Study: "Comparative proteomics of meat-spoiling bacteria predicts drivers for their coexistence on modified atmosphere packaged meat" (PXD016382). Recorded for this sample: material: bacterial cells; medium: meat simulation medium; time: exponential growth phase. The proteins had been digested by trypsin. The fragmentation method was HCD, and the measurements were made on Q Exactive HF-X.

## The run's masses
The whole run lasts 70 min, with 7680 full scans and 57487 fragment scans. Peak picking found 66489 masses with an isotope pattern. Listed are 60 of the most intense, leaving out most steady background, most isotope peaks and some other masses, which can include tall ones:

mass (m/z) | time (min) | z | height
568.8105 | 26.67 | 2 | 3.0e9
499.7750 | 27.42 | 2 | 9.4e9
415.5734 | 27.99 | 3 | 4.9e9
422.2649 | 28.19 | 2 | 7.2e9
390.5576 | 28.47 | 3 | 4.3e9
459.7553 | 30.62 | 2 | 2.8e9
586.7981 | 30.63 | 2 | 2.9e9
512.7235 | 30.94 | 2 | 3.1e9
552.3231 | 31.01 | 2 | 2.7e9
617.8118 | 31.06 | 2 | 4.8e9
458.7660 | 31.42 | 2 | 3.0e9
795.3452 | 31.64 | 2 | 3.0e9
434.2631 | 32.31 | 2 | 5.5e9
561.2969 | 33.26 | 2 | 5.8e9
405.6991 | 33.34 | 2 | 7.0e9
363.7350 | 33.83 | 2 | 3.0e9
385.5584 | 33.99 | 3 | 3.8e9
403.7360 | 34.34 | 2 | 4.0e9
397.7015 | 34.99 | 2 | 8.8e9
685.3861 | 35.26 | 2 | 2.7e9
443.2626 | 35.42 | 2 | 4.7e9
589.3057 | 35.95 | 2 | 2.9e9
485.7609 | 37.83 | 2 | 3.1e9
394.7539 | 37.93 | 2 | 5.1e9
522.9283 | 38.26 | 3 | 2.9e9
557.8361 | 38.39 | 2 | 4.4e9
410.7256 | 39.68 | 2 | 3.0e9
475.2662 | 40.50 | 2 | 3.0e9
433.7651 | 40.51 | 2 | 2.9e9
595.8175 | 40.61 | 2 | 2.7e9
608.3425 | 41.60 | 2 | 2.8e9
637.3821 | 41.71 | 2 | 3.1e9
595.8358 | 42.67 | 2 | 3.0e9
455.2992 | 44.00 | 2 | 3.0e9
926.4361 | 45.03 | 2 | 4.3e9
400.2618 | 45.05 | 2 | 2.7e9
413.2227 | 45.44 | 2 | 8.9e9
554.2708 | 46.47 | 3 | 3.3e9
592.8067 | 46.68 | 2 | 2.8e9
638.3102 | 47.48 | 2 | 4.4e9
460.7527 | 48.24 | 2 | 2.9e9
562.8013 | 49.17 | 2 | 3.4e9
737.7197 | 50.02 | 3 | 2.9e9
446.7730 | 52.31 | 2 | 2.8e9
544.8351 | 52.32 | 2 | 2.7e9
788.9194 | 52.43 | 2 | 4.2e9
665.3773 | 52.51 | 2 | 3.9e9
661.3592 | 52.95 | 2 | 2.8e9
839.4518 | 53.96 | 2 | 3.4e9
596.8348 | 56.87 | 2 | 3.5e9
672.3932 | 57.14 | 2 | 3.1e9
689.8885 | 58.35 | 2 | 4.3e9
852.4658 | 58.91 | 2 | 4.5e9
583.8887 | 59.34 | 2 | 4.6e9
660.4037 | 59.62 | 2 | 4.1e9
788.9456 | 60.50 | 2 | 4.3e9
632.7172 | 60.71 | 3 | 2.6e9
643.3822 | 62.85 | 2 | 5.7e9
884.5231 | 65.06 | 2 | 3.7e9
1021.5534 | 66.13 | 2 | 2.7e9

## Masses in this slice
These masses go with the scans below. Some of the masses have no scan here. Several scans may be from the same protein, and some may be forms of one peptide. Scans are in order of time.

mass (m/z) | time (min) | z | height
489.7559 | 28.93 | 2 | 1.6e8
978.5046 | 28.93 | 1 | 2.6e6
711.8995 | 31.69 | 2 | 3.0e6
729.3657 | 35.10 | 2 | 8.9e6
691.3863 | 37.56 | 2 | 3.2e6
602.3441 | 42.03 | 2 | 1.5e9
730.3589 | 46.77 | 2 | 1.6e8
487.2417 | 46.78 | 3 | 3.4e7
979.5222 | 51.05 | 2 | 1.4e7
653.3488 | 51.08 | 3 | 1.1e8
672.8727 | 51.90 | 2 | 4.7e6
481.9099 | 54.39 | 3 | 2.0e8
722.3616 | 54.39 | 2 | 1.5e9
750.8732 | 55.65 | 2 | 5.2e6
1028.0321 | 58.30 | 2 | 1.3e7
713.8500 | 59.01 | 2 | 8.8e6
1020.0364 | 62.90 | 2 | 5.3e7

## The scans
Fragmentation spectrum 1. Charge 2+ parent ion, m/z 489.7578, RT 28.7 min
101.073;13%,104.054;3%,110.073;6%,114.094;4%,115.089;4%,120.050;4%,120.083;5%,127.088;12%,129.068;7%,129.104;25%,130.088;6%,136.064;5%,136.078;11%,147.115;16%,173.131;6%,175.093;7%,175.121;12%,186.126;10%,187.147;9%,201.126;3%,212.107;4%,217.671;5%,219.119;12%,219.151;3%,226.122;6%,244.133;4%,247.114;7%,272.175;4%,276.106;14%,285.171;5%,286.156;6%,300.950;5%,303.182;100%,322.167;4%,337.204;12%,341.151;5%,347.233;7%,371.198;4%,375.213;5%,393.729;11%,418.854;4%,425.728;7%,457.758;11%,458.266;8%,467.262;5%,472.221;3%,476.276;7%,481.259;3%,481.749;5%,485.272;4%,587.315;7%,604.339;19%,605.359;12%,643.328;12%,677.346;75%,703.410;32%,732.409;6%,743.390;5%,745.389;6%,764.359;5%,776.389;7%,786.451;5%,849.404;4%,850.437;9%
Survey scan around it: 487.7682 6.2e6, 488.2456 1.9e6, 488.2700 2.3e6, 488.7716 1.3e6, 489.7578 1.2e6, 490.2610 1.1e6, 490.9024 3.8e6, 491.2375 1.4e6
Putative peptide: GAM[+15.9949]VQESLK (prob. 0.99)
Marked peaks:
- 703.410: y6
- 129.104: y1-18
- 604.339: y5
- 147.115: y1
- 276.106: b3
- 101.073: a2
- 457.758: prec-64^2
- 393.729: y7-64^2
- 850.437: y7
- 458.266: y4-18
- 347.233: y3
- 476.276: y4
- 587.315: y5-17
- 129.068: b2
- 425.728: y7^2
- 130.088: y1-17
- 786.451: y7-64
- 212.107: b3-64
- 104.054: imm M

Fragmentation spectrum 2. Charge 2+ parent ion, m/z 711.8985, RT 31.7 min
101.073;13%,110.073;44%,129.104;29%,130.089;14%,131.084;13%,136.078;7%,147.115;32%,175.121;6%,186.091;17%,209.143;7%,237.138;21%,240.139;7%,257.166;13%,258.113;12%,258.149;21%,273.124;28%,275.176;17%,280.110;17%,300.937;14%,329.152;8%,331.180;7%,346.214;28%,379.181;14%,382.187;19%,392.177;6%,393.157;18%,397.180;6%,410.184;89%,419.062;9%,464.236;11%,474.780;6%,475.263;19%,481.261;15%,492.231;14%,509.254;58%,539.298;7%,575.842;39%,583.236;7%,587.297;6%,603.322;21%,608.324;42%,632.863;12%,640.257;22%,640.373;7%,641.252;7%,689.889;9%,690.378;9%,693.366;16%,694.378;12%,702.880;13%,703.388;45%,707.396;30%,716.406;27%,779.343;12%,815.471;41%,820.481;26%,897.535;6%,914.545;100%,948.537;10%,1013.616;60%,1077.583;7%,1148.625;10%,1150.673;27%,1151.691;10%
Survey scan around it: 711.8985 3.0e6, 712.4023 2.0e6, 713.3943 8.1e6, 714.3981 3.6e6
Putative peptide: [+57.0215]-TNHVVVIQEAQK (prob. 0.85); else anything else (prob. 0.15)
Marked peaks:
- 914.545: y8
- 410.184: b3
- 1013.616: y9
- 509.254: b4
- 703.388: prec-17^2
- 110.073: imm H
- 608.324: b5
- 815.471: y7
- 575.842: y10^2
- 147.115: y1
- 707.396: b6
- 129.104: y1-18
- 346.214: y3
- 273.124: b2
- 716.406: y6
- 1150.673: y10
- 820.481: b7
- 603.322: y5
- 237.138: internal-HV
- 258.149: y2-17
- 475.263: y4
- 382.187: a3
- 393.157: b3-17
- 275.176: y2
- 481.261: a4
- 492.231: b4-17
- 130.089: y1-17
- 257.166: y2-18
- 131.084: a1
- 101.073: imm Q
- 258.113: internal-QE
- 632.863: y11^2
- 948.537: b8
- 1148.625: b10
- 329.152: internal-QEA
- 539.298: b9^2
- 209.143: internal-HV-28
- 1077.583: b9
- 392.177: b3-18

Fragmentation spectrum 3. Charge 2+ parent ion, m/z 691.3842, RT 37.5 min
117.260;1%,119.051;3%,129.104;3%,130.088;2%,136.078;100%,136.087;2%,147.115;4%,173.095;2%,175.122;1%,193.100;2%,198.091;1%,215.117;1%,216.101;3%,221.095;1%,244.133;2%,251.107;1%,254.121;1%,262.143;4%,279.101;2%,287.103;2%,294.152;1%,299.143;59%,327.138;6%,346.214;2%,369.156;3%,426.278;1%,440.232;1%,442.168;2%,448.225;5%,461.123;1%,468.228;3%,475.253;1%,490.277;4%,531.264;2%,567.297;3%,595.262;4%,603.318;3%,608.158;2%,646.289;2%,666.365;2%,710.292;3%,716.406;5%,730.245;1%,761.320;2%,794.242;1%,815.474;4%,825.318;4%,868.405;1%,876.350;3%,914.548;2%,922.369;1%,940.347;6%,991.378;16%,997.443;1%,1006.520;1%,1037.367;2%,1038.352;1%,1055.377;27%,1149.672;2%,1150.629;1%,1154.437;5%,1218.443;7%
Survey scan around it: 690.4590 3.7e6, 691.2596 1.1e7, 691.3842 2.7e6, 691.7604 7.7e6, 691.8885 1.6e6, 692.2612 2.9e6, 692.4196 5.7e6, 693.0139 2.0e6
Putative peptide: TNH[+15.9949]VVVIQEAQK (prob. 0.40); else anything else (prob. 0.60)
Marked peaks:
- 716.406: y6
- 147.115: y1
- 815.474: y7
- 129.104: y1-18
- 216.101: b2
- 567.297: b5
- 468.228: b4
- 369.156: b3
- 603.318: y5
- 914.548: y8
- 666.365: b6
- 130.088: y1-17
- 346.214: y3
- 475.253: y4
- 440.232: a4
- 198.091: b2-18

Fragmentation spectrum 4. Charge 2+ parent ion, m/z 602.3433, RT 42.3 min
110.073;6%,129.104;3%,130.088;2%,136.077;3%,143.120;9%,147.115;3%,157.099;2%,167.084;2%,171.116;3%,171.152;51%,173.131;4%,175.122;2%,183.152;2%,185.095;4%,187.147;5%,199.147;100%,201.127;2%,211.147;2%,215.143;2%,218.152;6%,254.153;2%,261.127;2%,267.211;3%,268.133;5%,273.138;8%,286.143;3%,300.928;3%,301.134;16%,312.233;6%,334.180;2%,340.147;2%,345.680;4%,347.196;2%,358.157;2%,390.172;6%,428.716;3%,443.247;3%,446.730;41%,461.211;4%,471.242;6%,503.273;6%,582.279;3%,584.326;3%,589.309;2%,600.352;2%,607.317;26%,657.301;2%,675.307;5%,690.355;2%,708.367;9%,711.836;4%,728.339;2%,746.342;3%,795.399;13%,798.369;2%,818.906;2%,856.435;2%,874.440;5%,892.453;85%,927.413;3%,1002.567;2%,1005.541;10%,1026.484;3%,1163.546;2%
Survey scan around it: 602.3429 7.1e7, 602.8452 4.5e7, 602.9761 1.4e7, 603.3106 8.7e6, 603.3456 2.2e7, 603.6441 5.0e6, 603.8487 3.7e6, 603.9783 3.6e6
Putative peptide: VVIPSTPYEAK (prob. 0.99)
Marked peaks:
- 199.147: b2
- 892.453: y8
- 171.152: a2
- 446.730: y8^2
- 607.317: y5
- 795.399: y7
- 1005.541: y9
- 708.367: y6
- 390.172: internal-PYE
- 218.152: y2
- 312.233: b3
- 503.273: y9^2
- 874.440: y8-18
- 675.307: internal-PSTPYE
- 268.133: internal-PST-18
- 345.680: y6-18^2
- 461.211: internal-PYEA
- 185.095: internal-PS
- 136.077: imm Y
- 129.104: y1-18
- 286.143: internal-PST
- 147.115: y1
- 157.099: internal-PS-28
- 690.355: y6-18
- 167.084: internal-PS-18
- 201.127: y2-17
- 261.127: internal-PY
- 211.147: internal-IP
- 183.152: internal-IP-28
- 130.088: y1-17
- 589.309: y5-18
- 347.196: y3
Likely interfering peptide: GITISTAHVEYETETR [z=3] - b2 171.116, y1 175.122, y6 798.369, y7 927.413, y8 1026.484, y9 1163.546

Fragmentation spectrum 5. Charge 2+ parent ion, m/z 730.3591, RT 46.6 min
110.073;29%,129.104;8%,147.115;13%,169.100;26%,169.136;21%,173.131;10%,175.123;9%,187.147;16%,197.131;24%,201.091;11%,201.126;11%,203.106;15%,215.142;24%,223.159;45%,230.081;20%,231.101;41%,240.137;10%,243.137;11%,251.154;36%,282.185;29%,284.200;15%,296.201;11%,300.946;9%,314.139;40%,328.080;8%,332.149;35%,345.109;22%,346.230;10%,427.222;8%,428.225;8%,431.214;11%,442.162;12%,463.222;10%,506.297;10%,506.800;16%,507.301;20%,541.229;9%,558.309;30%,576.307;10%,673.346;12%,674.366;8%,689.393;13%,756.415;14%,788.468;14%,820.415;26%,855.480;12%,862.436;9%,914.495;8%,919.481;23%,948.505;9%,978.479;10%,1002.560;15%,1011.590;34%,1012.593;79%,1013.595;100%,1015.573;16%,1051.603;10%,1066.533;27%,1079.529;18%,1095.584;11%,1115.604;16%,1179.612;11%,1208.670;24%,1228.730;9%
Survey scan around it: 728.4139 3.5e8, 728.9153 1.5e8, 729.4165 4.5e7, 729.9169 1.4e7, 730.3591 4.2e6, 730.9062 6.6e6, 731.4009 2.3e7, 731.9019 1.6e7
Putative peptide: DNDPVVFLEHM[+15.9949]K (prob. 0.99)
Marked peaks:
- 558.309: y9^2
- 110.073: imm H
- 820.415: y6
- 919.481: y7
- 345.109: b3
- 230.081: b2
- 1115.604: y9
- 756.415: y6-64
- 147.115: y1
- 855.480: y7-64
- 673.346: y5
- 442.162: b4
- 431.214: y3
- 1051.603: y9-64
- 541.229: b5
- 129.104: y1-18
- 328.080: b3-17
Likely interfering peptide: LSGAQDVVLLNSDK [z=2] - b2 201.126, y4 463.222, y5 576.307, y6 689.393, y9 1002.560

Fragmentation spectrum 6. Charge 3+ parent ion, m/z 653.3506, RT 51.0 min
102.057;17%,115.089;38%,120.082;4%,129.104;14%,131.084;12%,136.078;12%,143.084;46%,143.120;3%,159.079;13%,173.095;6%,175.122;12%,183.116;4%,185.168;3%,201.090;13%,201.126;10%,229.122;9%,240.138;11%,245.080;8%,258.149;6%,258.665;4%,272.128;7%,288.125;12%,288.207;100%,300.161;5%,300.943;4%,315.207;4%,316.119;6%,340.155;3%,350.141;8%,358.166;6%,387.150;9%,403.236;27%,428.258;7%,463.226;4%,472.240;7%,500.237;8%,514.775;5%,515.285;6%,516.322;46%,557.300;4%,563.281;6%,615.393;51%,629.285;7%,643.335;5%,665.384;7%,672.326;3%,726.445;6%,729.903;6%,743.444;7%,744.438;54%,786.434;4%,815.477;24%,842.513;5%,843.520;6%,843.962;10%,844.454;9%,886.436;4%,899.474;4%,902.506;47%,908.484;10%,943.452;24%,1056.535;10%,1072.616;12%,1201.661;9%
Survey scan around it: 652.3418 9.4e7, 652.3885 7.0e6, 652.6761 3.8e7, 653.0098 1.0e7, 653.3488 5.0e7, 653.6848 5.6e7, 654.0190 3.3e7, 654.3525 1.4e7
Putative peptide: AAEDLEKEGISAEVIDLR (prob. 0.99)
Marked peaks:
- 288.207: y2
- 744.438: y6
- 615.393: y5
- 902.506: y8
- 143.084: b2
- 516.322: y4
- 115.089: a2
- 403.236: y3
- 943.452: b9
- 815.477: y7
- 102.057: imm E
- 159.079: internal-SA
- 201.090: internal-AE
- 288.125: internal-SAE
- 131.084: internal-SA-28
- 175.122: y1
- 1072.616: y10
- 240.138: internal-EK-18
- 201.126: internal-IS
- 1056.535: b10
- 908.484: y16^2
- 843.962: y15^2
- 229.122: internal-DL
- 1201.661: y11
- 245.080: internal-ED
- 500.237: b5
- 428.258: internal-KEGI
- 629.285: b6
- 665.384: y12^2
- 272.128: b3
- 729.903: y13^2
- 316.119: internal-AED
- 358.166: internal-EDL
- 258.149: internal-EK
- 563.281: b11-18^2
- 173.095: internal-AE-28
- 300.161: internal-EGI
- 886.436: b8
- 183.116: internal-IS-18
- 899.474: y16-18^2
- 463.226: b9-18^2
- 258.665: y4^2
- 340.155: internal-EDL-18
- 672.326: b13^2
Likely interfering peptide: ADYLVIVESPAK [z=2] - y3 315.207, b3 350.141, y7 743.444, y8 842.513

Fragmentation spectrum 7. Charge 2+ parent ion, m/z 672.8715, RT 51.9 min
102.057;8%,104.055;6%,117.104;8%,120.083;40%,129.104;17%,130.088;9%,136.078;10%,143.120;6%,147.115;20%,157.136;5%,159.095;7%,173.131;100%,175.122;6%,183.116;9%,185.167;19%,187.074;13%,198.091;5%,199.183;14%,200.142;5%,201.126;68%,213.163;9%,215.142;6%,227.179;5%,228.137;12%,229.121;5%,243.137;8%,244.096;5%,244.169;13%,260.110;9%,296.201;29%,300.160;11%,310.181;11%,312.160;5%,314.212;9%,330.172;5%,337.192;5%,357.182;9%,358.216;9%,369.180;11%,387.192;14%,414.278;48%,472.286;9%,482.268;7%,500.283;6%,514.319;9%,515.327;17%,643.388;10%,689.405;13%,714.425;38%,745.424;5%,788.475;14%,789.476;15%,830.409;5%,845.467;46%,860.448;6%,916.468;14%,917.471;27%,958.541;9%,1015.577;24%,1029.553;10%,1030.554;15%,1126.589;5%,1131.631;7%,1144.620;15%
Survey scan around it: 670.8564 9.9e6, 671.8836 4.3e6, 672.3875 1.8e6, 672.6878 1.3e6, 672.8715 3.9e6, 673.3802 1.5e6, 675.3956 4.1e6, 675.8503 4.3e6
Putative peptide: SLEGLMAQTPGLK (prob. 0.99)
Marked peaks:
- 173.131: a2
- 201.126: b2
- 414.278: y4
- 845.467: y8
- 714.425: y7
- 1015.577: y10
- 147.115: y1
- 129.104: y1-18
- 515.327: y5
- 1144.620: y11
- 387.192: b4
- 187.074: internal-EG
- 369.180: b4-18
- 300.160: internal-LEG
- 643.388: y6
- 183.116: b2-18
- 130.088: y1-17
- 472.286: a5
- 102.057: imm E
- 243.137: internal-LE
- 482.268: b5-18
- 104.055: imm M
- 215.142: internal-LE-28
- 500.283: b5
- 330.172: b3
- 312.160: b3-18

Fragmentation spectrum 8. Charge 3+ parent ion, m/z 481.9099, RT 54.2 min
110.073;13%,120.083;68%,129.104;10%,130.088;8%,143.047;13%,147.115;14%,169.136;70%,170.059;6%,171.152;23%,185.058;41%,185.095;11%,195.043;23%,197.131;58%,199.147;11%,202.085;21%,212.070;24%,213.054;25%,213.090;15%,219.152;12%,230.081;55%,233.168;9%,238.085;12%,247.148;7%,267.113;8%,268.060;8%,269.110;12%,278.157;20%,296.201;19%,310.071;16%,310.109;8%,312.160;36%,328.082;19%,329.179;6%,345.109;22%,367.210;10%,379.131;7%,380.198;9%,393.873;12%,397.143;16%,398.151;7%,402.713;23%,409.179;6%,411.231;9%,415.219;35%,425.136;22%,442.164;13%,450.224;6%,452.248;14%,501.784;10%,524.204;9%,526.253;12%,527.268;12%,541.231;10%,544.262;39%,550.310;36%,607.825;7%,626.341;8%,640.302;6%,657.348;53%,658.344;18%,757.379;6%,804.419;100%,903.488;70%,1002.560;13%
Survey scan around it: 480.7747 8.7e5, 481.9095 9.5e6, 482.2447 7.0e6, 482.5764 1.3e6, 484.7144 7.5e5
Against scan 5, the neutral mass is about 16.00 Da lighter. The peaks in common include that scan's b2, b3, b4, b5 and y1. Shifted by that mass, divided by the ion's charge: that scan's y3 to 415.219, y5 to 657.348, y6 to 804.419, y7 to 903.488, y9^2 to 550.310.
Putative peptide: DNDPVVFLEHMK (prob. 0.99)
Marked peaks:
- 804.419: y6
- 903.488: y7
- 169.136: internal-PV-28
- 120.083: imm F
- 197.131: internal-PV
- 230.081: b2
- 657.348: y5
- 544.262: y4
- 312.160: internal-DPV
- 550.310: y9^2
- 415.219: y3
- 213.054: b2-17
- 212.070: b2-18
- 402.713: y6^2
- 171.152: internal-VV-28
- 345.109: b3
- 425.136: b4-17
- 202.085: a2
- 278.157: y2
- 328.082: b3-17
- 296.201: internal-PVV
- 213.090: internal-DP
- 452.248: y7^2
- 147.115: y1
- 1002.560: y8
- 442.164: b4
- 110.073: imm H
- 527.268: internal-FLEH
- 219.152: internal-VF-28
- 526.253: y4-18
- 269.110: internal-HM
- 185.095: internal-DP-28
- 199.147: internal-VV
- 129.104: y1-18
- 541.231: b5
- 501.784: y8^2
- 367.210: y9^3
- 380.198: internal-LEH
- 411.231: internal-DPVV
- 524.204: b5-17
- 267.113: internal-EH
- 130.088: y1-17
- 607.825: y10^2
- 247.148: internal-VF
- 329.179: y5^2
- 640.302: b6

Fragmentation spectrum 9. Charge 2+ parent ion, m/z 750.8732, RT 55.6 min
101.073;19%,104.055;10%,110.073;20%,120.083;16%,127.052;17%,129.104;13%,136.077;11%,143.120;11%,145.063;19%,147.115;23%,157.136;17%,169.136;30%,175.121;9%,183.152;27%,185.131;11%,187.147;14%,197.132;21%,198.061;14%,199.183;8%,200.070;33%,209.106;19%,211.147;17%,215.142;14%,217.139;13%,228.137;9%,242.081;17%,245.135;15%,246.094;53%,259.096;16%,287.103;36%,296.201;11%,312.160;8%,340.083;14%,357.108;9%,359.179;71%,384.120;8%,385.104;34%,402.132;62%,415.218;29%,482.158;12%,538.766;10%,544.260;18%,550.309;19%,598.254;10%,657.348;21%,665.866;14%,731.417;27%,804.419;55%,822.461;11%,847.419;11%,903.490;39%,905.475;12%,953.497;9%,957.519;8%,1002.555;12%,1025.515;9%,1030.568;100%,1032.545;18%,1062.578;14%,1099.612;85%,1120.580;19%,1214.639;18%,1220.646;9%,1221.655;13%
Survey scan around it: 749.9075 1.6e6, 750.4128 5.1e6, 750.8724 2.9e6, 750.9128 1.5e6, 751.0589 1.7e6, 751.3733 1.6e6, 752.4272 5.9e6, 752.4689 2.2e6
Relative to scan 8, this peptide measures about 57.02 Da heavier. The peaks in common include scan 8's y1, y3, y4, y5, y6, y7, y8 and y9^2. Moved by the same mass: that scan's b2 to 287.103, b3 to 402.132, b5 to 598.254.
Putative peptide: [+57.0215]-DNDPVVFLEHMK (prob. 0.55); else anything else (prob. 0.45)
Marked peaks:
- 1099.612: y9
- 402.132: b3
- 804.419: y6
- 903.490: y7
- 287.103: b2
- 385.104: b3-17
- 415.218: y3
- 147.115: y1
- 657.348: y5
- 110.073: imm H
- 145.063: a1
- 550.309: y9^2
- 544.260: y4
- 1214.639: y10
- 120.083: imm F
- 129.104: y1-18
- 482.158: b4-17
- 1002.555: y8
- 296.201: internal-PVV
- 598.254: b5
- 104.055: imm M
- 384.120: b3-18
- 312.160: internal-DPV

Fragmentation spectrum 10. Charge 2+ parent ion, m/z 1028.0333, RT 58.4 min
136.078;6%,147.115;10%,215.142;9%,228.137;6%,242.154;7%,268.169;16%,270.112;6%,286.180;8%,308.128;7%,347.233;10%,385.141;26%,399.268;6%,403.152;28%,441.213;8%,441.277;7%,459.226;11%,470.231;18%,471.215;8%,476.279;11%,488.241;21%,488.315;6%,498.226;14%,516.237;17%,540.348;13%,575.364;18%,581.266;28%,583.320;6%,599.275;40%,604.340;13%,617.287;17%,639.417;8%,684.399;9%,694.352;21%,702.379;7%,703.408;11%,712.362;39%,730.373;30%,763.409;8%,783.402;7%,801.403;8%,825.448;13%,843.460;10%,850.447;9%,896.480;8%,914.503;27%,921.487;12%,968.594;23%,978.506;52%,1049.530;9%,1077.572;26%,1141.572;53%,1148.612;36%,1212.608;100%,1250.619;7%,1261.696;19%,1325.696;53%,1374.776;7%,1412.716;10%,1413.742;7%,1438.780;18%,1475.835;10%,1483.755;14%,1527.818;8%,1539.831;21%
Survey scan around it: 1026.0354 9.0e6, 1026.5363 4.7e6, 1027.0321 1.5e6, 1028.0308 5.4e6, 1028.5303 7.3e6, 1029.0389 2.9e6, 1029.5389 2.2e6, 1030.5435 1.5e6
Relative to scan 1, this peptide measures about 1076.55 Da heavier. Shared peaks include scan 1's y1, y3, y4, y5, y6 and y7.
Putative peptide: EGTDITLIAYGAM[+15.9949]VQESLK (prob. 0.99)
Marked peaks:
- 1212.608: y11
- 1141.572: y10
- 1325.696: y12
- 978.506: y9
- 599.275: b6-18
- 712.362: b7-18
- 1148.612: y11-64
- 730.373: b7
- 403.152: b4
- 914.503: b9
- 385.141: b4-18
- 1077.572: y10-64
- 1539.831: y14
- 488.241: a5
- 1261.696: y12-64
- 1438.780: y13
- 516.237: b5
- 617.287: b6
- 498.226: b5-18
- 604.340: y5
- 825.448: b8-18
- 921.487: y8
- 476.279: y4
- 703.408: y6
- 147.115: y1
- 347.233: y3
- 1475.835: y14-64
- 843.460: b8
- 850.447: y7
- 215.142: internal-IT
- 896.480: b9-18
- 1374.776: y13-64
- 702.379: a7
- 136.078: imm Y
- 228.137: internal-VQ
- 399.268: internal-TLIA
- 270.112: b3-18

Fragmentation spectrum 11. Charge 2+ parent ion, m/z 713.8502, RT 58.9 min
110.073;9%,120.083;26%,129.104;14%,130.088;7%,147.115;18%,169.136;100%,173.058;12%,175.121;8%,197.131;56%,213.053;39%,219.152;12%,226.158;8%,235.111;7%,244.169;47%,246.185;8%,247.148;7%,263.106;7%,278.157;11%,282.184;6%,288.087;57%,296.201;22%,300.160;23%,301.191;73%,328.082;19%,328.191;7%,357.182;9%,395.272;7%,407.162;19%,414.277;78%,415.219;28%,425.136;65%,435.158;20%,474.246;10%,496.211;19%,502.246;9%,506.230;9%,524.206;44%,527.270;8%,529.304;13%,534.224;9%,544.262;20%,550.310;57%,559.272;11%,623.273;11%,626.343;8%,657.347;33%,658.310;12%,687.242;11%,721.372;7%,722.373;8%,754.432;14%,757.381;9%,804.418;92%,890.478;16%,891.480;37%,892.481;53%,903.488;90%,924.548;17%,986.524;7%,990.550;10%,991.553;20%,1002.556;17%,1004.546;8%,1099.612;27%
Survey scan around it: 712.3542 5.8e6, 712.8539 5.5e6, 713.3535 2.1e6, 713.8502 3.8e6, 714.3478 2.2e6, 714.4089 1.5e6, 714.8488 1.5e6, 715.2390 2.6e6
Against scan 8, the neutral mass is about 17.02 Da lighter. Shared peaks include scan 8's y2, y3, y4, y5, y6, y7, y8 and y9^2. Moved by the same mass: scan 8's b2 to 213.053, b3 to 328.082, b4 to 425.136, b5 to 524.206, b6 to 623.273.
Putative peptide: DN[-17.0265]DPVVFLEHMK (prob. 0.75); else anything else (prob. 0.25)
Marked peaks:
- 804.418: y6
- 903.488: y7
- 425.136: b4
- 550.310: y9^2
- 524.206: b5
- 213.053: b2
- 657.347: y5
- 415.219: y3
- 1099.612: y9
- 120.083: imm F
- 296.201: internal-PVV
- 544.262: y4
- 328.082: b3
- 496.211: a5
- 147.115: y1
- 1002.556: y8
- 129.104: y1-18
- 278.157: y2
- 623.273: b6
- 110.073: imm H
- 527.270: internal-FLEH
- 130.088: y1-17

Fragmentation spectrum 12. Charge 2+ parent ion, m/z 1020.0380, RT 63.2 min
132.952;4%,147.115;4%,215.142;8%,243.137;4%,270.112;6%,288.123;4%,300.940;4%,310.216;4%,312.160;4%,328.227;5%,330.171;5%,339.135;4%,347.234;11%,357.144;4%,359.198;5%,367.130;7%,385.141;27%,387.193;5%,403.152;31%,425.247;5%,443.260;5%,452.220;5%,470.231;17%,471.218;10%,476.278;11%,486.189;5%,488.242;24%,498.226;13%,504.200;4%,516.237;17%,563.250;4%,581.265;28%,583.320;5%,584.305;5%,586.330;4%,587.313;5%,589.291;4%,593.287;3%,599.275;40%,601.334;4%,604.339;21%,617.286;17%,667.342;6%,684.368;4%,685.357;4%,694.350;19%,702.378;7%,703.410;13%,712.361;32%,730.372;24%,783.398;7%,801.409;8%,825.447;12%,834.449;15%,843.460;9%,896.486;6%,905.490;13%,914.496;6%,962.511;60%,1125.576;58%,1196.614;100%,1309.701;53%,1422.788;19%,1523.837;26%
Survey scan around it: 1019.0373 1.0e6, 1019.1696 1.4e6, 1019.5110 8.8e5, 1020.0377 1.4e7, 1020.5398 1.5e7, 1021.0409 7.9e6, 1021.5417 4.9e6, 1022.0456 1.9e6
Compared with scan 10, this peptide measures about 15.99 Da lighter. Recurring here: scan 10's b7, b8, b9, y1, y3, y4, y5 and y6. Moved by the same mass: that scan's y7 to 834.449, y8 to 905.490, y9 to 962.511, y10 to 1125.576, y11 to 1196.614.
Putative peptide: EGTDITLIAYGAMVQESLK (prob. 0.99)
Marked peaks:
- 1196.614: y11
- 962.511: y9
- 1125.576: y10
- 1309.701: y12
- 599.275: b6-18
- 712.361: b7-18
- 403.152: b4
- 385.141: b4-18
- 1523.837: y14
- 488.242: a5
- 730.372: b7
- 604.339: y5
- 1422.788: y13
- 617.286: b6
- 516.237: b5
- 834.449: y7
- 703.410: y6
- 498.226: b5-18
- 905.490: y8
- 825.447: b8-18
- 476.278: y4
- 347.234: y3
- 843.460: b8
- 215.142: internal-IT
- 702.378: a7
- 896.486: b9-18
- 270.112: b3-18
- 914.496: b9
- 387.193: internal-GTDI
- 330.171: internal-TDI
- 587.313: y5-17
- 328.227: internal-ITL
- 312.160: internal-TDI-18
- 147.115: y1
- 310.216: internal-ITL-18
- 288.123: b3
- 586.330: y5-18
- 589.291: a6

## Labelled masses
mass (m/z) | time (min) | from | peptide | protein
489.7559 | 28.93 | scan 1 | GAM[+15.9949]VQESLK | pdhB
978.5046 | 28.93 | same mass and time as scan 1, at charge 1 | GAM[+15.9949]VQESLK | pdhB
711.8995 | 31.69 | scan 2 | [+57.0215]-TNHVVVIQEAQK | pdhB
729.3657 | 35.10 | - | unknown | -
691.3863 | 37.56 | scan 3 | TNH[+15.9949]VVVIQEAQK (only a guess) | pdhB, if the peptide is right
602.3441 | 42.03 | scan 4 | VVIPSTPYEAK | pdhB
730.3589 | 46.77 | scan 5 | DNDPVVFLEHM[+15.9949]K | pdhB
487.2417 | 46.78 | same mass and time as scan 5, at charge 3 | DNDPVVFLEHM[+15.9949]K | pdhB
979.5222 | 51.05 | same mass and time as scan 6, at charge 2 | AAEDLEKEGISAEVIDLR | pdhB
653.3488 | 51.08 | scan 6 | AAEDLEKEGISAEVIDLR | pdhB
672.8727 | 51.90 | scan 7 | SLEGLMAQTPGLK | pdhB
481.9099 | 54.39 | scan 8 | DNDPVVFLEHMK | pdhB
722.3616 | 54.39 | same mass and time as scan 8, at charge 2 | DNDPVVFLEHMK | pdhB
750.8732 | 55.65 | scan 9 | [+57.0215]-DNDPVVFLEHMK (uncertain) | pdhB, if the peptide is right
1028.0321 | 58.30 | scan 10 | EGTDITLIAYGAM[+15.9949]VQESLK | pdhB
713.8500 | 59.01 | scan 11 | DN[-17.0265]DPVVFLEHMK (uncertain) | pdhB, if the peptide is right
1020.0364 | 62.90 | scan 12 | EGTDITLIAYGAMVQESLK | pdhB

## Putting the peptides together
- Scans 1, 2, 4, 5, 6, 7, 8, 10 and 12: 7 peptides of Alpha-ketoacid dehydrogenase subunit beta (pdhB, A0A1D2LSI4). These scans cover residues 132-155, 164-175, 201-237 and 254-265 of its 325 residues. Scans 3, 9 and 11 may belong here too.